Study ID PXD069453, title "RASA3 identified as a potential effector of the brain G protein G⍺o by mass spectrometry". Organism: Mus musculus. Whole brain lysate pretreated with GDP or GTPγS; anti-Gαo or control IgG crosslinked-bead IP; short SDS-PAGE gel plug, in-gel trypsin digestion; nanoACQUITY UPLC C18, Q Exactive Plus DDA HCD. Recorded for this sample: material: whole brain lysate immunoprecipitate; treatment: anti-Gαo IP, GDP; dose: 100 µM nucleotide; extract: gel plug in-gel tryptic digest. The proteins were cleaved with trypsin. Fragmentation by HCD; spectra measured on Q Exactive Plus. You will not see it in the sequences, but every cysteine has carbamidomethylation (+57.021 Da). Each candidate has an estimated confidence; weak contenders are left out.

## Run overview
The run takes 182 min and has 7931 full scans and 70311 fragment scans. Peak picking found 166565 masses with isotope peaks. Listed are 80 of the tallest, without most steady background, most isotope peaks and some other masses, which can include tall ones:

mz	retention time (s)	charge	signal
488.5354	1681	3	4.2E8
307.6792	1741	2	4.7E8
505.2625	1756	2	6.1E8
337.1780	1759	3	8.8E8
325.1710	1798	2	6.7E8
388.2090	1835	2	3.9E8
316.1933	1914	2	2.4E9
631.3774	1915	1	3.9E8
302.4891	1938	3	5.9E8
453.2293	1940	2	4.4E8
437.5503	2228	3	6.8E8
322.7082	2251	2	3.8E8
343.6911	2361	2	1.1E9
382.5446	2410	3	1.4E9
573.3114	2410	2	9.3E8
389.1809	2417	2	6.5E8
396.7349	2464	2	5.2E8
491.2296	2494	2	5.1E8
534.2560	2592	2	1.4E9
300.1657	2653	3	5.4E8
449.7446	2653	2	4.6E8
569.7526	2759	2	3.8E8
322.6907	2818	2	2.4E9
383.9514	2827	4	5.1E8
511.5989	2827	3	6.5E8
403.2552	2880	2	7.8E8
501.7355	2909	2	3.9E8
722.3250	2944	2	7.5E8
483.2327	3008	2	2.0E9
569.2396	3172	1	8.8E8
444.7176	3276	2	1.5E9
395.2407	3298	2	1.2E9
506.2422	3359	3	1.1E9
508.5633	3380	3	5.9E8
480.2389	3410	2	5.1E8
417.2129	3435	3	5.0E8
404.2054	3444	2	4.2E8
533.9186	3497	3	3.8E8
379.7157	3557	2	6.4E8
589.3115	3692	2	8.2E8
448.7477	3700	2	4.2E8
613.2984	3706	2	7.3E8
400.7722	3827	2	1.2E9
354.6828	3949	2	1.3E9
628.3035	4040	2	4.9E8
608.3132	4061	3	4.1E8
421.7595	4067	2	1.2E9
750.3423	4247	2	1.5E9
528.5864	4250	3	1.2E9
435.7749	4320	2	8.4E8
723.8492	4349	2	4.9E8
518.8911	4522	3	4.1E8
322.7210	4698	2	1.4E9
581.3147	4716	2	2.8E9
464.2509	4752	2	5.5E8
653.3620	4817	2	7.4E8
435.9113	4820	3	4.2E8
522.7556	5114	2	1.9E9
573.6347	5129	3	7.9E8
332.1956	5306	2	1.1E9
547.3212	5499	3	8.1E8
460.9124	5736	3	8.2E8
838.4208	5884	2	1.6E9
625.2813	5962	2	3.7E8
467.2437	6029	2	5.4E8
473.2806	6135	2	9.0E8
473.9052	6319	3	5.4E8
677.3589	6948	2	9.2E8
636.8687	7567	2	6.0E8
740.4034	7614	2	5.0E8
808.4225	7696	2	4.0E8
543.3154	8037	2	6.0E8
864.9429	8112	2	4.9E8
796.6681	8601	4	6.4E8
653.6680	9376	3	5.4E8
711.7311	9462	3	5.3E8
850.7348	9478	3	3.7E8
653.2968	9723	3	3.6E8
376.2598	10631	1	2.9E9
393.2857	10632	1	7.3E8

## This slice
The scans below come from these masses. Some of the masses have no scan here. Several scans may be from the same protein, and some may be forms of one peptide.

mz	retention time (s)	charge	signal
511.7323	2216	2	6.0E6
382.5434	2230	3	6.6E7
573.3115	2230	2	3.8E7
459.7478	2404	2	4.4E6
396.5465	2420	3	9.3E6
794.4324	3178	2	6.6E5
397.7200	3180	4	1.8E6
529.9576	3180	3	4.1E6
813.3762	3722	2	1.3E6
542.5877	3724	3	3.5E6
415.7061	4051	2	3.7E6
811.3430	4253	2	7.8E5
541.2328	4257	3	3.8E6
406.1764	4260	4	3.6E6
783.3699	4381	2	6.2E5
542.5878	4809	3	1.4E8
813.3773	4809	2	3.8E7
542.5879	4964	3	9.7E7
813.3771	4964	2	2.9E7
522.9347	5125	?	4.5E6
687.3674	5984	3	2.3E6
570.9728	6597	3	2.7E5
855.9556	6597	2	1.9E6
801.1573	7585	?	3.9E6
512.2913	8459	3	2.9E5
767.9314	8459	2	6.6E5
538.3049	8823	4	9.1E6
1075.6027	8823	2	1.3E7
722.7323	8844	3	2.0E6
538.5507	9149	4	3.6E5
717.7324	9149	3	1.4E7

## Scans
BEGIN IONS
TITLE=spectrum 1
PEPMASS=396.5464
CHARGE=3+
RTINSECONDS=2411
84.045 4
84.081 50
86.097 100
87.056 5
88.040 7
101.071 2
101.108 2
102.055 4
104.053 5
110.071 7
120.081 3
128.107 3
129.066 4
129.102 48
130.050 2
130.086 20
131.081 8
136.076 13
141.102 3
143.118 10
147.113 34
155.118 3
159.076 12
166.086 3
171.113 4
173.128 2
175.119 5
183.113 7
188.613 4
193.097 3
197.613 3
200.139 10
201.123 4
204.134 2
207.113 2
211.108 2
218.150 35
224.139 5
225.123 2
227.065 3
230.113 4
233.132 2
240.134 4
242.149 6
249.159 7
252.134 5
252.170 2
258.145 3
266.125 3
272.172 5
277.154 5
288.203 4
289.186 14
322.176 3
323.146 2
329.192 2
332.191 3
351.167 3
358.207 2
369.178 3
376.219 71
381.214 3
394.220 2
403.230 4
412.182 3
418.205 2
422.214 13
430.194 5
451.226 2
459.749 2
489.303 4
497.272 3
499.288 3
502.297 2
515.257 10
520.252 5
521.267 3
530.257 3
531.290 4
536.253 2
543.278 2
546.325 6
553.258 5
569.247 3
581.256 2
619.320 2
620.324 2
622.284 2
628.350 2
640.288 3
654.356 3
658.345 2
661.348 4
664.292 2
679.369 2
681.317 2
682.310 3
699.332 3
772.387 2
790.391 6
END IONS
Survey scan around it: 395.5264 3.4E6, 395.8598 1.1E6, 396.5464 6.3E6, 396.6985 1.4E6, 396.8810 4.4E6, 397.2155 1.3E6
Match: [+42.0106]-NLKEDGISAAK - fairly confident
Fragment annotation: 147.113: y1+ | 218.150: y2+ | 289.186: y3+ | 376.219: y4+ | 188.613: y4++ | 489.303: y5+ | 546.325: y6+ | 661.348: y7+ | 790.391: y8+ | 459.749: y9++ | 699.332: b6+ | 521.267: b10++ | 129.102: y1-H2O+ | 130.086: y1-NH3+ | 200.139: y2-H2O+ | 201.123: y2-NH3+ | 358.207: y4-H2O+ | 322.176: y7-H2O++ | 772.387: y8-H2O+ | 252.134: b2-H2O+ | 381.214: b3-NH3+ | 681.317: b6-H2O+ | 682.310: b6-NH3+ | 129.066: a1+ | 242.149: a2+ | 131.081: SA-CO internal | 143.118: GI-CO internal | 159.076: SA internal | 171.113: GI internal | 230.113: SAA internal | 240.134: KE-H2O internal | 258.145: KE internal | 430.194: KEDG internal | 84.045: imm(E-H2O) | 84.081: imm(K-NH3) | 86.097: imm(L/I) | 87.056: imm(N) | 88.040: imm(D) | 101.108: imm(K) | 102.055: imm(E)

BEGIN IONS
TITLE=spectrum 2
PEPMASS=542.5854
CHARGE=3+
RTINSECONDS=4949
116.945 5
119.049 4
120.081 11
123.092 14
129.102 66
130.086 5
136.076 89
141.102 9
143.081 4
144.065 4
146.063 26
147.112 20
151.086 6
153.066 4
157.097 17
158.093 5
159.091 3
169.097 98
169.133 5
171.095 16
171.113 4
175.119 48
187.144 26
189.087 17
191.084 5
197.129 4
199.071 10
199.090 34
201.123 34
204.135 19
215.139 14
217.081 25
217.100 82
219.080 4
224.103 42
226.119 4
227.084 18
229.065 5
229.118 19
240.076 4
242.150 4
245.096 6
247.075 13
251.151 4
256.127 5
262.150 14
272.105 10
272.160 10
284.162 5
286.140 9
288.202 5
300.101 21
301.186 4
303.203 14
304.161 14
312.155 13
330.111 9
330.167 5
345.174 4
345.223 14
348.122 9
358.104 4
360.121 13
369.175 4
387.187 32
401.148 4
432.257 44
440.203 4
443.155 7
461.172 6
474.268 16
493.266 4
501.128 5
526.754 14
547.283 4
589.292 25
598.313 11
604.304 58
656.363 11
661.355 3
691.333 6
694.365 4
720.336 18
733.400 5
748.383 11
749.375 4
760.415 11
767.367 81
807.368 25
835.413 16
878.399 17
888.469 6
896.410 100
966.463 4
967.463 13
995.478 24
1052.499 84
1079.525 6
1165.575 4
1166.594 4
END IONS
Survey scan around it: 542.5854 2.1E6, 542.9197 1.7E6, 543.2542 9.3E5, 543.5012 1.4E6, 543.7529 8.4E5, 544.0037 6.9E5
Match: [+42.0106]-AMDTLGVEYGDKER - fairly confident
Fragment annotation: 175.119: y1+ | 304.161: y2+ | 432.257: y3+ | 547.283: y4+ | 604.304: y5+ | 767.367: y6+ | 896.410: y7+ | 995.478: y8+ | 1052.499: y9+ | 526.754: y9++ | 1165.575: y10+ | 691.333: y12++ | 245.096: b2+ | 360.121: b3+ | 461.172: b4+ | 158.093: y1-NH3+ | 878.399: y7-H2O+ | 227.084: b2-H2O+ | 443.155: b4-H2O+ | 217.100: a2+ | 129.102: GV-CO internal | 157.097: GV internal | 171.113: LG internal | 187.144: TL-CO internal | 189.087: DT-CO internal | 197.129: TL-H2O internal | 199.071: DT-H2O internal | 201.123: VE-CO internal | 215.139: TL internal | 217.081: DT internal | 219.080: MD-CO internal | 229.118: VE internal | 247.075: MD internal | 272.160: TLG internal | 286.140: GVE internal | 312.155: DTL-H2O internal | 330.111: MDT-H2O internal | 330.167: DTL internal | 348.122: MDT internal | 387.187: DTLG internal | 136.076: imm(Y)

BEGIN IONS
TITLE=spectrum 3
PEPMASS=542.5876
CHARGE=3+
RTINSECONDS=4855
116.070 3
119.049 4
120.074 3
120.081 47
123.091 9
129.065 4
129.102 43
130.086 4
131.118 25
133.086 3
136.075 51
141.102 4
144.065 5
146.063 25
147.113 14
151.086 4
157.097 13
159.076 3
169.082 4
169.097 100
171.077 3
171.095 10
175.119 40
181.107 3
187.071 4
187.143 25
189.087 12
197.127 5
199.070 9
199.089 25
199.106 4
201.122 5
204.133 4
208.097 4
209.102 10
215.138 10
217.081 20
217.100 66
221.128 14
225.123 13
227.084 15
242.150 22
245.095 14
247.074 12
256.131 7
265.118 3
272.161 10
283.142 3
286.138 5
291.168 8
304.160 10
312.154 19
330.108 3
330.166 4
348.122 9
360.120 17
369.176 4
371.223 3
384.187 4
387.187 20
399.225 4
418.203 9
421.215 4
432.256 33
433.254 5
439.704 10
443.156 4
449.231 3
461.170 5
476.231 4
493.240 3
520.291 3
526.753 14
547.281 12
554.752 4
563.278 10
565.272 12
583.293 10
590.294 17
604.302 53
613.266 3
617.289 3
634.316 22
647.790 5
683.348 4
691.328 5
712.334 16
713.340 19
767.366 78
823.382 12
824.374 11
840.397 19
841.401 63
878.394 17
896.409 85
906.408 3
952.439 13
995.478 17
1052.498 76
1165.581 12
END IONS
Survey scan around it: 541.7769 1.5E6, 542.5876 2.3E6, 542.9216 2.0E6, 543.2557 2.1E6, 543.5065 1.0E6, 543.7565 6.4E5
The same precursor as scan 2, but 2 min earlier. A modification may sit on another residue here, which would move the fragments between the two sites. The peaks in common include that scan's y5+, y6+, y7+, y8+, y9+, y9++, y10+ and y12++.
Match: [+26.0157]-AM[+15.9949]DTLGVEYGDKER - fairly confident
Fragment annotation: 175.119: y1+ | 304.160: y2+ | 432.256: y3+ | 547.281: y4+ | 604.302: y5+ | 767.366: y6+ | 384.187: y6++ | 896.409: y7+ | 995.478: y8+ | 1052.498: y9+ | 526.753: y9++ | 1165.581: y10+ | 583.293: y10++ | 691.328: y12++ | 245.095: b2+ | 360.120: b3+ | 461.170: b4+ | 878.394: y7-H2O+ | 439.704: y7-H2O++ | 227.084: b2-H2O+ | 443.156: b4-H2O+ | 613.266: b6-H2O+ | 712.334: b7-H2O+ | 217.100: a2+ | 129.102: GV-CO internal | 157.097: GV internal | 187.143: TL-CO internal | 189.087: DT-CO internal | 197.127: TL-H2O internal | 199.070: DT-H2O internal | 215.138: TL internal | 217.081: DT internal | 272.161: TLG internal | 286.138: GVE internal | 312.154: DTL-H2O internal | 330.166: DTL internal | 387.187: DTLG internal | 399.225: LGVE internal | 136.075: imm(Y)

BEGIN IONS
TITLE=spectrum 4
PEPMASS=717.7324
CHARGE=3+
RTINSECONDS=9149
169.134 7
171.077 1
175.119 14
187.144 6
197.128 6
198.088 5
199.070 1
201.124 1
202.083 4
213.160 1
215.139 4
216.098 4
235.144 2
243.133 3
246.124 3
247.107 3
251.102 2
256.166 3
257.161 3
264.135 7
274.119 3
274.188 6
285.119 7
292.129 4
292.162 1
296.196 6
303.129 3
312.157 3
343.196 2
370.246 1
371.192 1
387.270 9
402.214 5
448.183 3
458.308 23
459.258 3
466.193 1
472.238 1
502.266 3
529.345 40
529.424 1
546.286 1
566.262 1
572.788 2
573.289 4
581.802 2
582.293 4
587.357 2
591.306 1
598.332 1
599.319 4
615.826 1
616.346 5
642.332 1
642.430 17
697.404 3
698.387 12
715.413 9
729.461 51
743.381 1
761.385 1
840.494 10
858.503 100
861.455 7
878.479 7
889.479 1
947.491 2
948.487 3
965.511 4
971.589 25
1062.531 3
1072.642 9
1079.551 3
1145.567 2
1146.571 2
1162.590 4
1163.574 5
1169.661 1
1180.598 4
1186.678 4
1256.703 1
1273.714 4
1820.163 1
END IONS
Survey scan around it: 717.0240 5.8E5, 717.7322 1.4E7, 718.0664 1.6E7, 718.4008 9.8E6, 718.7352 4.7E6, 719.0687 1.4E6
Match: QYKPVVYSNTIQ[+0.9840]SLAAIVR - confident
Fragment annotation: 175.119: y1+ | 274.188: y2+ | 387.270: y3+ | 458.308: y4+ | 529.345: y5+ | 642.430: y6+ | 729.461: y7+ | 858.503: y8+ | 971.589: y9+ | 1072.642: y10+ | 1186.678: y11+ | 1273.714: y12+ | 292.129: b2+ | 616.346: b5+ | 715.413: b6+ | 878.479: b7+ | 965.511: b8+ | 1079.551: b9+ | 1180.598: b10+ | 257.161: y2-NH3+ | 370.246: y3-NH3+ | 840.494: y8-H2O+ | 1169.661: y11-NH3+ | 274.119: b2-H2O+ | 402.214: b3-H2O+ | 598.332: b5-H2O+ | 599.319: b5-NH3+ | 697.404: b6-H2O+ | 698.387: b6-NH3+ | 861.455: b7-NH3+ | 947.491: b8-H2O+ | 948.487: b8-NH3+ | 1062.531: b9-NH3+ | 1162.590: b10-H2O+ | 1163.574: b10-NH3+ | 581.802: b10-H2O++ | 582.293: b10-NH3++ | 264.135: a2+ | 169.134: PV-CO internal | 187.144: TI-CO internal | 197.128: PV internal | 198.088: NT-H2O internal | 201.124: SL internal | 202.083: SN internal | 213.160: IV internal | 215.139: TI internal | 216.098: NT internal | 243.133: IQ[+0.9840] internal | 251.102: YS internal | 256.166: LAA internal | 285.119: SNT-H2O internal | 296.196: PVV internal | 303.129: SNT internal | 343.196: SLAA internal | 459.258: PVVY internal | 466.193: YSNT internal

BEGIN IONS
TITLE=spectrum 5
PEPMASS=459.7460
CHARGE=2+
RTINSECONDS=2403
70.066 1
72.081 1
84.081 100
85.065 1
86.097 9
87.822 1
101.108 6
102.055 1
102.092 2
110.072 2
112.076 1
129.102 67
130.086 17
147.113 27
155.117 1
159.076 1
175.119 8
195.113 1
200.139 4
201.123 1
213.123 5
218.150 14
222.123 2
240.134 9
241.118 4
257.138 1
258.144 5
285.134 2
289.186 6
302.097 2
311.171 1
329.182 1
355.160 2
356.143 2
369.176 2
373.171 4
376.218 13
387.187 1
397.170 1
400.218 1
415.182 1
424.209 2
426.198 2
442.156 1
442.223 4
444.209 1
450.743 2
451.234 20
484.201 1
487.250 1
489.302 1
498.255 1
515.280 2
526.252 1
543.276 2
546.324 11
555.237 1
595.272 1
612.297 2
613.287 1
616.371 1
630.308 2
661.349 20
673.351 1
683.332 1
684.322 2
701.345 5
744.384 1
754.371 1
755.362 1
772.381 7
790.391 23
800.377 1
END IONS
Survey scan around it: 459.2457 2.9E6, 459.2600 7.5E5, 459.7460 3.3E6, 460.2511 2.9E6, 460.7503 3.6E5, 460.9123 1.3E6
Compared with scan 1, this peptide measures about 269.14 Da lighter. Shared peaks include that scan's y1+, y2+, y3+, y4+, y5+, y6+, y7+ and y8+.
Match: KEDGISAAK - confident
Fragment annotation: 147.113: y1+ | 218.150: y2+ | 289.186: y3+ | 376.218: y4+ | 489.302: y5+ | 546.324: y6+ | 661.349: y7+ | 790.391: y8+ | 258.144: b2+ | 373.171: b3+ | 543.276: b5+ | 630.308: b6+ | 701.345: b7+ | 772.381: b8+ | 129.102: y1-H2O+ | 130.086: y1-NH3+ | 200.139: y2-H2O+ | 201.123: y2-NH3+ | 387.187: y8-NH3++ | 240.134: b2-H2O+ | 241.118: b2-NH3+ | 355.160: b3-H2O+ | 356.143: b3-NH3+ | 526.252: b5-NH3+ | 612.297: b6-H2O+ | 613.287: b6-NH3+ | 683.332: b7-H2O+ | 684.322: b7-NH3+ | 754.371: b8-H2O+ | 755.362: b8-NH3+ | 101.108: a1+ | 515.280: a5+ | 673.351: a7+ | 744.384: a8+ | 450.743: p-H2O++ | 451.234: p-NH3++ | 159.076: SA internal | 302.097: EDG internal | 329.182: GISA internal | 415.182: EDGI internal | 84.081: imm(K-NH3) | 86.097: imm(L/I) | 102.055: imm(E)

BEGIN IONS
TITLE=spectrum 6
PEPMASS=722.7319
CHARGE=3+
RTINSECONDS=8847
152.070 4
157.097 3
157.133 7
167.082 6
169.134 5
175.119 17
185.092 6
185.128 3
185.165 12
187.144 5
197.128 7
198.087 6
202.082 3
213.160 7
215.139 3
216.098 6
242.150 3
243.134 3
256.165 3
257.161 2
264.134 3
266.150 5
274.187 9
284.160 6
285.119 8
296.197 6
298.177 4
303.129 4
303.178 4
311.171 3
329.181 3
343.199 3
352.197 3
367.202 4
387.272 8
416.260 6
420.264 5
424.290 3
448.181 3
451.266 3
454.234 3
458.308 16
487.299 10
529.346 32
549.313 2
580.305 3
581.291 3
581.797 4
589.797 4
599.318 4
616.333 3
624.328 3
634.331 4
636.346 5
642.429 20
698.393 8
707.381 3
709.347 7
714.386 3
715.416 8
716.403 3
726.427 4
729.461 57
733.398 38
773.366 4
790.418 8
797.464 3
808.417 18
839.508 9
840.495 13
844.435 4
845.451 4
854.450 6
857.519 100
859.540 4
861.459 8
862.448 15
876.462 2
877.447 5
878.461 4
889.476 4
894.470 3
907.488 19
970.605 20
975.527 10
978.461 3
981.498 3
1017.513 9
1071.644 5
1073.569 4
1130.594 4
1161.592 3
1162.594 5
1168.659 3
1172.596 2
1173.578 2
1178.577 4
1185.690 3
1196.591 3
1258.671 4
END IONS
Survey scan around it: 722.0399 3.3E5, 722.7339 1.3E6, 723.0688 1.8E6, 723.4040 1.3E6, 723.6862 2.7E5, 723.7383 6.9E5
Match: no peptide assigned

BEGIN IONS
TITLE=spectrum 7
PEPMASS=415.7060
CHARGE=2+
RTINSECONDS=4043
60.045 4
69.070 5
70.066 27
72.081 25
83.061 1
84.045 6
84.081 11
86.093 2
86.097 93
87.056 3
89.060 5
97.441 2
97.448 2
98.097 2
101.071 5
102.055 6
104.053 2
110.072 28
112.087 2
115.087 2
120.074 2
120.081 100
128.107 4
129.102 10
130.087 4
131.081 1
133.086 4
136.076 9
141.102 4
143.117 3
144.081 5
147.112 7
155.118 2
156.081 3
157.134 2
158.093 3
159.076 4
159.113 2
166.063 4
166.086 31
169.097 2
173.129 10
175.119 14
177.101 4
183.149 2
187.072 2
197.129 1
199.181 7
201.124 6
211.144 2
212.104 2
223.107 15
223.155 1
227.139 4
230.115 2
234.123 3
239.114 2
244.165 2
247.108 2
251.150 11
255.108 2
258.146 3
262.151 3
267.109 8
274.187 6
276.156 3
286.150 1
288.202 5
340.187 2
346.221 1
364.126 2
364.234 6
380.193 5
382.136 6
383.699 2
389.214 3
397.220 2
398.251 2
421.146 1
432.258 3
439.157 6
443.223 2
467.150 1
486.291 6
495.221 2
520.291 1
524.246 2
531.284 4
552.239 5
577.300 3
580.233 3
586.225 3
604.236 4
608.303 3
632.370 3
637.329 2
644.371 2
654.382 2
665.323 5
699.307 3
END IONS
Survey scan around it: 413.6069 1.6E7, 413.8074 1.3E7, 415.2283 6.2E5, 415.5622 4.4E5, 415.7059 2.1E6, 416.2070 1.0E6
Match: not identified

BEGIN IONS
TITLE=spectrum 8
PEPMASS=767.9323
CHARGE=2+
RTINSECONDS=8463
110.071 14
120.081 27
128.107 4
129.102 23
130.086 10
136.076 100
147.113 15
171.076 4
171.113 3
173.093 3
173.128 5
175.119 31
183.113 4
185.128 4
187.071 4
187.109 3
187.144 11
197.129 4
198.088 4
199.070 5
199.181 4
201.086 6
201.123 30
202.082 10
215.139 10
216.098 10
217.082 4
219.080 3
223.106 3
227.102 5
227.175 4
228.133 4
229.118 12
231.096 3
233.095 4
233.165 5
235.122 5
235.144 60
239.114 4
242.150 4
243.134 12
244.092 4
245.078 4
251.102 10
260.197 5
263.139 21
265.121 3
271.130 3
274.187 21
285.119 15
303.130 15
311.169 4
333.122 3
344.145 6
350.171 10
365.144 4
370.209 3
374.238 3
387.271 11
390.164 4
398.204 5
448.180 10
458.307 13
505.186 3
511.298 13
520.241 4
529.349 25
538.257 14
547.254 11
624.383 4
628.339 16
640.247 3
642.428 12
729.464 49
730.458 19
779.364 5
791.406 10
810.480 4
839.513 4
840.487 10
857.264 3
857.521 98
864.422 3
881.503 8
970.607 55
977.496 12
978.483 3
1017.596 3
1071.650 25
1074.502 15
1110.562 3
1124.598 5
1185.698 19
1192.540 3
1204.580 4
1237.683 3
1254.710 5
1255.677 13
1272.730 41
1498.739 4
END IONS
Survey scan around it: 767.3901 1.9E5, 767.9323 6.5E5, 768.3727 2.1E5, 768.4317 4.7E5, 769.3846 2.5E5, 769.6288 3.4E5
Compared with scan 4, this peptide measures about 616.33 Da lighter. The peaks in common include scan 4's y1+, y2+, y3+, y4+, y5+, y6+ and y7+.
Match: VYSNTIQSLAAIVR - confident
Fragment annotation: 175.119: y1+ | 274.187: y2+ | 387.271: y3+ | 458.307: y4+ | 529.349: y5+ | 642.428: y6+ | 729.464: y7+ | 857.521: y8+ | 970.607: y9+ | 1071.650: y10+ | 1185.698: y11+ | 1272.730: y12+ | 263.139: b2+ | 350.171: b3+ | 839.513: y8-H2O+ | 840.487: y8-NH3+ | 1254.710: y12-H2O+ | 547.254: b5-H2O+ | 235.144: a2+ | 173.128: SL-CO internal | 183.113: SL-H2O internal | 185.128: LA internal | 187.144: TI-CO internal | 197.129: TI-H2O internal | 198.088: NT-H2O internal | 201.123: SL internal | 202.082: SN internal | 215.139: TI internal | 216.098: NT internal | 223.106: YS-CO internal | 233.095: YS-H2O internal | 242.150: IQ internal | 251.102: YS internal | 285.119: SNT-H2O internal | 303.130: SNT internal | 365.144: YSN internal | 136.076: imm(Y)

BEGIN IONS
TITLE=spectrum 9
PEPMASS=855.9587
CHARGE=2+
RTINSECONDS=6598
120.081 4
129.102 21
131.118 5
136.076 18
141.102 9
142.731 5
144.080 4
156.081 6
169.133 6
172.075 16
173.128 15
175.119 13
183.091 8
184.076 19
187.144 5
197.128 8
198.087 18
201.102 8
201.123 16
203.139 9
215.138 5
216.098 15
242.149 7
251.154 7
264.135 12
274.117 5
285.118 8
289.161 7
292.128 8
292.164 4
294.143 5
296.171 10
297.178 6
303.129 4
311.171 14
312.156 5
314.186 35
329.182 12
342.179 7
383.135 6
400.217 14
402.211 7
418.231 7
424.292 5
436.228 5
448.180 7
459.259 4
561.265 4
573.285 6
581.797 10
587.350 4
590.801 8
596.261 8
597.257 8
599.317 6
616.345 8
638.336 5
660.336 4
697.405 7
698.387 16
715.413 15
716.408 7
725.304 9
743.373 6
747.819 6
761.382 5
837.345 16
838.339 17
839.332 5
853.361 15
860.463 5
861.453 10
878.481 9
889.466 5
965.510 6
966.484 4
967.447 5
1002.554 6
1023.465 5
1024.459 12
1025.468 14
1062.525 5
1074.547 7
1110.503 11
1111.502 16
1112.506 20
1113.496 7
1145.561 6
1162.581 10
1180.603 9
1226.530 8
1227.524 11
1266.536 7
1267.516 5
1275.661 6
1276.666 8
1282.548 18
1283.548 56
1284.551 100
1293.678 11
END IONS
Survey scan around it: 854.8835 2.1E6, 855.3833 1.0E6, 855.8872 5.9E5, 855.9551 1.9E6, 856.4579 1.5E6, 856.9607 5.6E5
Compared with scan 4, this peptide measures about 440.27 Da lighter. Recurring here: scan 4's b2+, b5+, b6+, b7+, b8+ and b10+. Moved by the same mass: scan 4's y8+ to 418.231 (y4+ here).
Match: QYKPVVYSNTIQSLA - confident
Fragment annotation: 203.139: y2+ | 418.231: y4+ | 292.128: b2+ | 616.345: b5+ | 715.413: b6+ | 878.481: b7+ | 965.510: b8+ | 1180.603: b10+ | 590.801: b10++ | 1293.678: b11+ | 400.217: y4-H2O+ | 274.117: b2-H2O+ | 402.211: b3-H2O+ | 599.317: b5-NH3+ | 697.405: b6-H2O+ | 698.387: b6-NH3+ | 860.463: b7-H2O+ | 861.453: b7-NH3+ | 1062.525: b9-NH3+ | 1162.581: b10-H2O+ | 581.797: b10-H2O++ | 1275.661: b11-H2O+ | 1276.666: b11-NH3+ | 638.336: b11-H2O++ | 264.135: a2+ | 285.118: SNT-H2O internal | 303.129: SNT internal | 311.171: NTI-H2O internal | 329.182: NTI internal | 424.292: KPVV internal | 459.259: PVVY internal | 660.336: PVVYSN internal | 136.076: imm(Y)

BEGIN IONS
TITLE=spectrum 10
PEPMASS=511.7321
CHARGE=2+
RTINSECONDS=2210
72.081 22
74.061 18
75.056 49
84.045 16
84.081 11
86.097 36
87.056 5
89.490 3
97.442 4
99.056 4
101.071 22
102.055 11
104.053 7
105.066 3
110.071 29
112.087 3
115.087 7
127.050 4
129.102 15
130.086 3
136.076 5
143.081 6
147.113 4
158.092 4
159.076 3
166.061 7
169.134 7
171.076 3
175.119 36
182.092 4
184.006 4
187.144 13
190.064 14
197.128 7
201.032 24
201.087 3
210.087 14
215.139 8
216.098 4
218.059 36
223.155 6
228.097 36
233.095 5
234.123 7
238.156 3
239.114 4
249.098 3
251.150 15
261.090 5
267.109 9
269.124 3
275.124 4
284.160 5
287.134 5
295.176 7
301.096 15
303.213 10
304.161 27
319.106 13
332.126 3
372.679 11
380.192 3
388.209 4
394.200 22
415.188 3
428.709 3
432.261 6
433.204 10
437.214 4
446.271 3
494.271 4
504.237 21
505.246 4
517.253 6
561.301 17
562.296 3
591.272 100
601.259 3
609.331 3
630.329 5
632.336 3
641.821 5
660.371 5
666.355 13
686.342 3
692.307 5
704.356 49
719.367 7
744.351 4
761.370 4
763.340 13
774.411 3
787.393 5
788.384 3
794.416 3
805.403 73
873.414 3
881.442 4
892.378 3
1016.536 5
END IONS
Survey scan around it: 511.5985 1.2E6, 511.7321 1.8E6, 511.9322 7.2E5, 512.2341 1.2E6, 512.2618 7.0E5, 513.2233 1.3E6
Match: GCTLSAEER - confident
Fragment annotation: 175.119: y1+ | 304.161: y2+ | 433.204: y3+ | 504.237: y4+ | 591.272: y5+ | 704.356: y6+ | 805.403: y7+ | 218.059: b2+ | 319.106: b3+ | 158.092: y1-NH3+ | 287.134: y2-NH3+ | 686.342: y6-H2O+ | 787.393: y7-H2O+ | 788.384: y7-NH3+ | 394.200: y7-H2O++ | 301.096: b3-H2O+ | 190.064: a2+ | 159.076: SA internal | 187.144: TL-CO internal | 197.128: TL-H2O internal | 201.087: AE internal | 215.139: TL internal | 74.061: imm(T) | 84.045: imm(E-H2O) | 86.097: imm(L/I) | 102.055: imm(E) | 112.087: imm(R-NH3)

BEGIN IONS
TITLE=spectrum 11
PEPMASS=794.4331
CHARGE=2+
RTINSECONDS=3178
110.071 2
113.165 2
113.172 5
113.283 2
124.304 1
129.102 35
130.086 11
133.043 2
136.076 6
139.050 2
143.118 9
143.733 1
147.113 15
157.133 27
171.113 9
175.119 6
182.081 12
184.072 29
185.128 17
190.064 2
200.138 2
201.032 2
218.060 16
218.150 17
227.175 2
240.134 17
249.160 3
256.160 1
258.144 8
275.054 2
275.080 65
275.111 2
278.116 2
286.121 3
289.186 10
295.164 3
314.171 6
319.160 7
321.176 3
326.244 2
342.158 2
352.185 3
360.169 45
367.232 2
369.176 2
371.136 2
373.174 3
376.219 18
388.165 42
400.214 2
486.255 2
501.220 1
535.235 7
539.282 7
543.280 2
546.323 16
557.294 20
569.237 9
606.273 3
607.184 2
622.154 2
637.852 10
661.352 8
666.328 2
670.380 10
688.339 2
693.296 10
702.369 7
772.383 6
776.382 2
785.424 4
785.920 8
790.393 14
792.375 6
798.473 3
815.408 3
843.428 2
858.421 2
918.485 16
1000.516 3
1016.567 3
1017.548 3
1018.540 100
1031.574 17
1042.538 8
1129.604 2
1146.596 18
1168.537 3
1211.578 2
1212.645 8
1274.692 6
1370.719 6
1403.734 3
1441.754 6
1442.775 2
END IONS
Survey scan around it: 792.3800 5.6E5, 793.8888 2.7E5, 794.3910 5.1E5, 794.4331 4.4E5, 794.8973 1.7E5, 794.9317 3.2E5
Against scan 5, this peptide measures about 669.37 Da heavier. Recurring here: that scan's y1+, y2+, y3+, y4+, y6+, y7+ and y8+. Shifted by that mass: scan 5's b3+ to 1042.538 (b9+ here), b5+ to 1212.645 (b11+ here), b7+ to 1370.719 (b13+ here), b8+ to 1441.754 (b14+ here).
Match: AIEKN[+0.9840]LKEDGISAAK - confident
Fragment annotation: 147.113: y1+ | 218.150: y2+ | 289.186: y3+ | 376.219: y4+ | 546.323: y6+ | 661.352: y7+ | 790.393: y8+ | 918.485: y9+ | 1031.574: y10+ | 1146.596: y11+ | 1274.692: y12+ | 637.852: y12++ | 1403.734: y13+ | 702.369: y13++ | 185.128: b2+ | 314.171: b3+ | 557.294: b5+ | 670.380: b6+ | 798.473: b7+ | 1042.538: b9+ | 1212.645: b11+ | 1370.719: b13+ | 1441.754: b14+ | 129.102: y1-H2O+ | 130.086: y1-NH3+ | 200.138: y2-H2O+ | 772.383: y8-H2O+ | 539.282: b5-H2O+ | 157.133: a2+ | 785.424: p-H2O++ | 785.920: p-NH3++ | 240.134: GIS-H2O internal | 258.144: GIS internal | 373.174: EKN[+0.9840] internal | 486.255: IEKN[+0.9840] internal

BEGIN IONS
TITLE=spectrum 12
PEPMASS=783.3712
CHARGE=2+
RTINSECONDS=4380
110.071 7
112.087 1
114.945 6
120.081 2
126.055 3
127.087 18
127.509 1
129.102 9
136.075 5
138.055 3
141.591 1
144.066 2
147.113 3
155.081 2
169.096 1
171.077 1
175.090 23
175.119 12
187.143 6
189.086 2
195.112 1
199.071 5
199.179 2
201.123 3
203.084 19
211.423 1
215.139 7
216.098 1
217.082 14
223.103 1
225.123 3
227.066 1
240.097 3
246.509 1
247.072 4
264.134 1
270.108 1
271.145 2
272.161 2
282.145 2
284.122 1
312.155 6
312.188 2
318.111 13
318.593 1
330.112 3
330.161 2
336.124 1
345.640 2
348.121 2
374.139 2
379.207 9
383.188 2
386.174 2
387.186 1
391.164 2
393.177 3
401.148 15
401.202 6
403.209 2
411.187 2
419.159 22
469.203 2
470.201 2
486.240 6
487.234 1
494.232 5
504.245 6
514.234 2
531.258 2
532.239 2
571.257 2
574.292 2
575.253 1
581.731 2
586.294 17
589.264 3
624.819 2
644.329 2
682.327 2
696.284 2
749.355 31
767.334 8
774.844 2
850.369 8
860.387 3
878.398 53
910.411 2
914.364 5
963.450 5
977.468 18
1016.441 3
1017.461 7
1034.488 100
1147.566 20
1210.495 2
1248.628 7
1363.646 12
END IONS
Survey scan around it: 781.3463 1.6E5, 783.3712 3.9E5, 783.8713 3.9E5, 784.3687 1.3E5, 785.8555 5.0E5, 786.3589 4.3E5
Match: AMDTLGVEYGD[-18.0106]KER - leaning or AMDTLGVEYGDKE[-18.0106]R - doubtful
The fragments leave the site open.
Fragment annotation for the leading candidate: 175.119: y1+ | 586.294: y5+ | 749.355: y6+ | 878.398: y7+ | 977.468: y8+ | 1034.488: y9+ | 1147.566: y10+ | 574.292: y10++ | 1248.628: y11+ | 624.819: y11++ | 1363.646: y12+ | 682.327: y12++ | 203.084: b2+ | 318.111: b3+ | 419.159: b4+ | 532.239: b5+ | 589.264: b6+ | 860.387: y7-H2O+ | 1017.461: y9-NH3+ | 401.148: b4-H2O+ | 514.234: b5-H2O+ | 571.257: b6-H2O+ | 175.090: a2+ | 391.164: a4+ | 504.245: a5+ | 187.143: TL-CO internal | 189.086: DT-CO internal | 199.071: DT-H2O internal | 215.139: TL internal | 217.082: DT internal | 247.072: MD internal | 272.161: TLG internal | 330.112: MDT-H2O internal | 348.121: MDT internal | 387.186: DTLG internal | 112.087: imm(R-NH3) | 136.075: imm(Y)

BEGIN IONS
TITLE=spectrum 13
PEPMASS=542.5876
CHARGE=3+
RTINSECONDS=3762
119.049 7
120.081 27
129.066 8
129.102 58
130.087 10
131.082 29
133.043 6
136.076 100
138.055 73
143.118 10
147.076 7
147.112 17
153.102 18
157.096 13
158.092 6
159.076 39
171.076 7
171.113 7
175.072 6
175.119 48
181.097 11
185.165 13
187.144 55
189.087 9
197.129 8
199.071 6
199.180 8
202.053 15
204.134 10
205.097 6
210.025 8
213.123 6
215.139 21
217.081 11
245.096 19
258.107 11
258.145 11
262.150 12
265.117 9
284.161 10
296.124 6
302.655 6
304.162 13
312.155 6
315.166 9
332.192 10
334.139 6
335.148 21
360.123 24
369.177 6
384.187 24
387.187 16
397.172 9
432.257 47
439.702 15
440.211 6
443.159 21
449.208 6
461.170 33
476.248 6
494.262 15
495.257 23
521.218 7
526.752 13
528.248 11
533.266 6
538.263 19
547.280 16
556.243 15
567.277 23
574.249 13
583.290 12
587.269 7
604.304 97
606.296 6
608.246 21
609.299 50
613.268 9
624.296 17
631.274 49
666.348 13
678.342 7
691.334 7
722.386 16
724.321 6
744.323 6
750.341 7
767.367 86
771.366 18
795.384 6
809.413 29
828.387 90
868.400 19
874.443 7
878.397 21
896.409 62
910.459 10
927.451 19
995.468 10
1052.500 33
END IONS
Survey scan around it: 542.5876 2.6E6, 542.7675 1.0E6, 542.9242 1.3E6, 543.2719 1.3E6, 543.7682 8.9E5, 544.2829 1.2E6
The same precursor as scan 3, but 18 min earlier. The peaks in common include scan 3's y6+, y6++, y7+, y8+, y9+, y9++, y10++ and y12++.
Match: [+26.0157]-AM[+15.9949]DTLGVEYGDKER - fairly confident
Fragment annotation: 175.119: y1+ | 304.162: y2+ | 432.257: y3+ | 547.280: y4+ | 604.304: y5+ | 302.655: y5++ | 767.367: y6+ | 384.187: y6++ | 896.409: y7+ | 995.468: y8+ | 1052.500: y9+ | 526.752: y9++ | 583.290: y10++ | 691.334: y12++ | 245.096: b2+ | 360.123: b3+ | 461.170: b4+ | 574.249: b5+ | 631.274: b6+ | 158.092: y1-NH3+ | 587.269: y5-NH3+ | 750.341: y6-NH3+ | 878.397: y7-H2O+ | 439.702: y7-H2O++ | 181.097: b2-CH4SO+ | 296.124: b3-CH4SO+ | 397.172: b4-CH4SO+ | 443.159: b4-H2O+ | 556.243: b5-H2O+ | 567.277: b6-CH4SO+ | 613.268: b6-H2O+ | 666.348: b7-CH4SO+ | 795.384: b8-CH4SO+ | 129.102: GV-CO internal | 143.118: LG-CO internal | 157.096: GV internal | 171.113: LG internal | 187.144: TL-CO internal | 189.087: DT-CO internal | 197.129: TL-H2O internal | 199.071: DT-H2O internal | 215.139: TL internal | 217.081: DT internal | 258.145: KE internal | 387.187: DTLG internal | 136.076: imm(Y)

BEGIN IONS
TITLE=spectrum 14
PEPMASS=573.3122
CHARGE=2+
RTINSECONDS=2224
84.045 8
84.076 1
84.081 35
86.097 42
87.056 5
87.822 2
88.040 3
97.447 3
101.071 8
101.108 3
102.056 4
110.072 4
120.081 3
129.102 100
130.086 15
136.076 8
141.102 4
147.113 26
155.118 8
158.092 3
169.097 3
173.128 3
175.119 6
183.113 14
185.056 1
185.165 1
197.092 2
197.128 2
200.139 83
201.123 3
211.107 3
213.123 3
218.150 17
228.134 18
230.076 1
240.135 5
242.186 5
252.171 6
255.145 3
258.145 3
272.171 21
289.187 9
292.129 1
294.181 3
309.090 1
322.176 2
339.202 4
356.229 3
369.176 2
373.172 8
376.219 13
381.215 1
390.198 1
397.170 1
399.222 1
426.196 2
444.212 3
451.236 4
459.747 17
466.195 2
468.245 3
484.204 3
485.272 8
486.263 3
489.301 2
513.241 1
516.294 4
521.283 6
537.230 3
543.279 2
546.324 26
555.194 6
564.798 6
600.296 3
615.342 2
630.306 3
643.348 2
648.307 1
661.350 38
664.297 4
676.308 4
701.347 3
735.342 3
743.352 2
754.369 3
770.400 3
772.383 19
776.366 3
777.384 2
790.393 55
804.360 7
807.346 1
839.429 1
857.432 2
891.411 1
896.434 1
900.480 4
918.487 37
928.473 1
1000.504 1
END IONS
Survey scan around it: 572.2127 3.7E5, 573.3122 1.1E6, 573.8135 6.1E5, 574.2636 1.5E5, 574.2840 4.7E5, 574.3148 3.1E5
Relative to scan 1, the neutral mass is about 42.01 Da lighter. Shared peaks include that scan's y2+, y3+, y4+, y5+, y6+, y7+, y8+ and y9++.
Match: NLKEDGISAAK - confident
Fragment annotation: 147.113: y1+ | 218.150: y2+ | 289.187: y3+ | 376.219: y4+ | 489.301: y5+ | 546.324: y6+ | 661.350: y7+ | 790.393: y8+ | 918.487: y9+ | 459.747: y9++ | 516.294: y10++ | 228.134: b2+ | 356.229: b3+ | 485.272: b4+ | 600.296: b5+ | 770.400: b7+ | 857.432: b8+ | 928.473: b9+ | 129.102: y1-H2O+ | 130.086: y1-NH3+ | 201.123: y2-NH3+ | 322.176: y7-H2O++ | 772.383: y8-H2O+ | 900.480: y9-H2O+ | 451.236: y9-NH3++ | 211.107: b2-NH3+ | 339.202: b3-NH3+ | 468.245: b4-NH3+ | 839.429: b8-H2O+ | 87.056: a1+ | 200.139: a2+ | 564.798: p-NH3++ | 240.135: KE-H2O internal | 242.186: LK internal | 258.145: KE internal | 373.172: KED internal | 84.045: imm(E-H2O) | 84.081: imm(K-NH3) | 86.097: imm(L/I) | 88.040: imm(D) | 101.108: imm(K) | 102.056: imm(E)

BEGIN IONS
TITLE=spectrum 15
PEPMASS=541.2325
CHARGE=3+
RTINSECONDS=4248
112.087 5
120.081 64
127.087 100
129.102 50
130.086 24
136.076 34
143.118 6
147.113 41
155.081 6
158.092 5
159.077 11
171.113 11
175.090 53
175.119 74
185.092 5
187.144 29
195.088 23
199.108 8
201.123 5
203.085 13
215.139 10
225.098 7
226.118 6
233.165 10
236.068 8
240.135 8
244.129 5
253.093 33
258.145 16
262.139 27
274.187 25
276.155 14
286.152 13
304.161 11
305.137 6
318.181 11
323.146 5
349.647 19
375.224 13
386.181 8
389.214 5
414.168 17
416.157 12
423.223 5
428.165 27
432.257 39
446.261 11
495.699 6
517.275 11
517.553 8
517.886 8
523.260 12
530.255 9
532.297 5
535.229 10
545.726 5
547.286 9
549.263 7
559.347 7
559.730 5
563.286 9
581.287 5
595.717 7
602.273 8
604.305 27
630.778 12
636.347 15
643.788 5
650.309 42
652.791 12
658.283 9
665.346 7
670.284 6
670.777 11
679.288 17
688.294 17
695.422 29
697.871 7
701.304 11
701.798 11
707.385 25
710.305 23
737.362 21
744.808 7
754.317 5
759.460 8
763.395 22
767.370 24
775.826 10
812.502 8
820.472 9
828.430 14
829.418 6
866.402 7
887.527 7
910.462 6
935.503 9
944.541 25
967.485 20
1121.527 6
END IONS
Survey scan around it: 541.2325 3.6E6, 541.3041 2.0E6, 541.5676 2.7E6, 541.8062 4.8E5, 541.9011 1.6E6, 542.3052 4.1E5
Against scan 2, this peptide measures about 4.06 Da lighter. Recurring here: that scan's y1+, y2+, y3+, y4+, y5+ and y6+.
Match: AMDTLGVEYGDKER with a calcium ion in place of two protons (+37.947 Da); the site is not settled - fairly confident
Fragment annotation: 175.119: y1+ | 304.161: y2+ | 432.257: y3+ | 547.286: y4+ | 604.305: y5+ | 767.370: y6+ | 545.726: y9++ | 602.273: y10++ | 652.791: y11++ | 710.305: y12++ | 775.826: y13++ | 517.553: y13+++ | 203.085: b2+ | 158.092: y1-NH3+ | 286.152: y2-H2O+ | 530.255: y4-NH3+ | 643.788: y11-H2O++ | 701.304: y12-H2O++ | 701.798: y12-NH3++ | 175.090: a2+ | 535.229: p-H2O+++ | 112.087: imm(R-NH3) | 136.076: imm(Y) | 517.886: y13+++ isotope

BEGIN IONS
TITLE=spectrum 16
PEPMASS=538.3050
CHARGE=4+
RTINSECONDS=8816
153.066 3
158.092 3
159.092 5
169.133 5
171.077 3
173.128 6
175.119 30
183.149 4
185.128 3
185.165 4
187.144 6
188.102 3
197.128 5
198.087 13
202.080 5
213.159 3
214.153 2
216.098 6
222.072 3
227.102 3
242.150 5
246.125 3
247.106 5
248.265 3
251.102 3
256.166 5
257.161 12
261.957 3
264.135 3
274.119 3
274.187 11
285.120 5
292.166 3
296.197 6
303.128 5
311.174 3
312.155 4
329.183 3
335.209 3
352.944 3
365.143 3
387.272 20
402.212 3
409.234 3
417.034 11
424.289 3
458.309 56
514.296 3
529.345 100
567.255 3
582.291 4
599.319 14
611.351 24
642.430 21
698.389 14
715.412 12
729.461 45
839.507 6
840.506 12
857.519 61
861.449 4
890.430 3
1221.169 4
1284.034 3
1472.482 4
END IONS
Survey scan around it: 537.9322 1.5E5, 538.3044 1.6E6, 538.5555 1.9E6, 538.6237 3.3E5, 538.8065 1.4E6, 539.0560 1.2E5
Relative to scan 4, this peptide measures about 0.98 Da lighter. The peaks in common include that scan's b6+, y1+, y2+, y3+, y4+, y5+, y6+ and y7+. Shifted by that mass: that scan's y8+ to 857.519.
Match: QYKPVVYSNTIQSLAAIVR - confident
Fragment annotation: 175.119: y1+ | 274.187: y2+ | 387.272: y3+ | 458.309: y4+ | 529.345: y5+ | 642.430: y6+ | 729.461: y7+ | 857.519: y8+ | 715.412: b6+ | 158.092: y1-NH3+ | 257.161: y2-NH3+ | 839.507: y8-H2O+ | 274.119: b2-H2O+ | 402.212: b3-H2O+ | 599.319: b5-NH3+ | 698.389: b6-NH3+ | 861.449: b7-NH3+ | 582.291: b10-NH3++ | 264.135: a2+ | 169.133: PV-CO internal | 185.128: LA internal | 185.165: IV-CO internal | 188.102: NT-CO internal | 197.128: PV internal | 198.087: NT-H2O internal | 202.080: SN internal | 213.159: IV internal | 214.153: IQ-CO internal | 216.098: NT internal | 242.150: IQ internal | 251.102: YS internal | 256.166: LAA internal | 285.120: SNT-H2O internal | 292.166: YK internal | 296.197: PVV internal | 303.128: SNT internal | 311.174: NTI-H2O internal | 329.183: NTI internal | 365.143: YSN internal | 424.289: KPVV internal

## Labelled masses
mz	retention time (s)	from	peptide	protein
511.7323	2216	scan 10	GCTLSAEER	Gnao1
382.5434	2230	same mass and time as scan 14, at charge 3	NLKEDGISAAK	Gnao1
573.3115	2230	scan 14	NLKEDGISAAK	Gnao1
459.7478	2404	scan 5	KEDGISAAK	Gnao1
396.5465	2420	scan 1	[+42.0106]-NLKEDGISAAK	Gnao1
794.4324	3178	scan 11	AIEKN[+0.9840]LKEDGISAAK	Gnao1
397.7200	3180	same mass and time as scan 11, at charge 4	AIEKN[+0.9840]LKEDGISAAK	Gnao1
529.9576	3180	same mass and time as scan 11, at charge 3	AIEKN[+0.9840]LKEDGISAAK	Gnao1
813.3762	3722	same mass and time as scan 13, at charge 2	[+26.0157]-AM[+15.9949]DTLGVEYGDKER	Gnao1
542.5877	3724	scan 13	[+26.0157]-AM[+15.9949]DTLGVEYGDKER	Gnao1
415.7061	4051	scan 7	no label	-
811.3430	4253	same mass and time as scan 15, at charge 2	AMDTLGVEYGDKER with a calcium ion in place of two protons (+37.947 Da); the site is not settled	Gnao1
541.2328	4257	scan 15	AMDTLGVEYGDKER plus a calcium ion in place of two protons (+37.947 Da), site not determined	Gnao1
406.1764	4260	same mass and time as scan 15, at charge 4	AMDTLGVEYGDKER plus a calcium ion in place of two protons (+37.947 Da), site not determined	Gnao1
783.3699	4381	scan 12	AMDTLGVEYGD[-18.0106]KER (site uncertain)	Gnao1
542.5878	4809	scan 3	[+26.0157]-AM[+15.9949]DTLGVEYGDKER	Gnao1
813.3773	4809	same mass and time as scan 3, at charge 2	[+26.0157]-AM[+15.9949]DTLGVEYGDKER	Gnao1
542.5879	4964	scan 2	[+42.0106]-AMDTLGVEYGDKER	Gnao1
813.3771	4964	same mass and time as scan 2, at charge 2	[+42.0106]-AMDTLGVEYGDKER	Gnao1
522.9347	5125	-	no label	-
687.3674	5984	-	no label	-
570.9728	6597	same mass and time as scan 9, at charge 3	QYKPVVYSNTIQSLA	Gnao1
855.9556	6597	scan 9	QYKPVVYSNTIQSLA	Gnao1
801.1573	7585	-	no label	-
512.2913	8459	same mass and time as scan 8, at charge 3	VYSNTIQSLAAIVR	Gnao1
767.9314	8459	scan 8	VYSNTIQSLAAIVR	Gnao1
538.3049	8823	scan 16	QYKPVVYSNTIQSLAAIVR	Gnao1
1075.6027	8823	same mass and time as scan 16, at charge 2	QYKPVVYSNTIQSLAAIVR	Gnao1
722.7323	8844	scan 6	no label	-
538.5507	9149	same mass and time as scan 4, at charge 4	QYKPVVYSNTIQ[+0.9840]SLAAIVR	Gnao1
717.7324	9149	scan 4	QYKPVVYSNTIQ[+0.9840]SLAAIVR	Gnao1

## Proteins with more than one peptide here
- Scans 1, 2, 3, 4, 5, 8, 9, 10, 11, 12, 13, 14, 15 and 16: 8 peptides of Guanine nucleotide-binding protein G(o) subunit alpha (Gnao1, P18872). These scans cover residues 2-10, 18-32 and 68-100 of its 354 residues.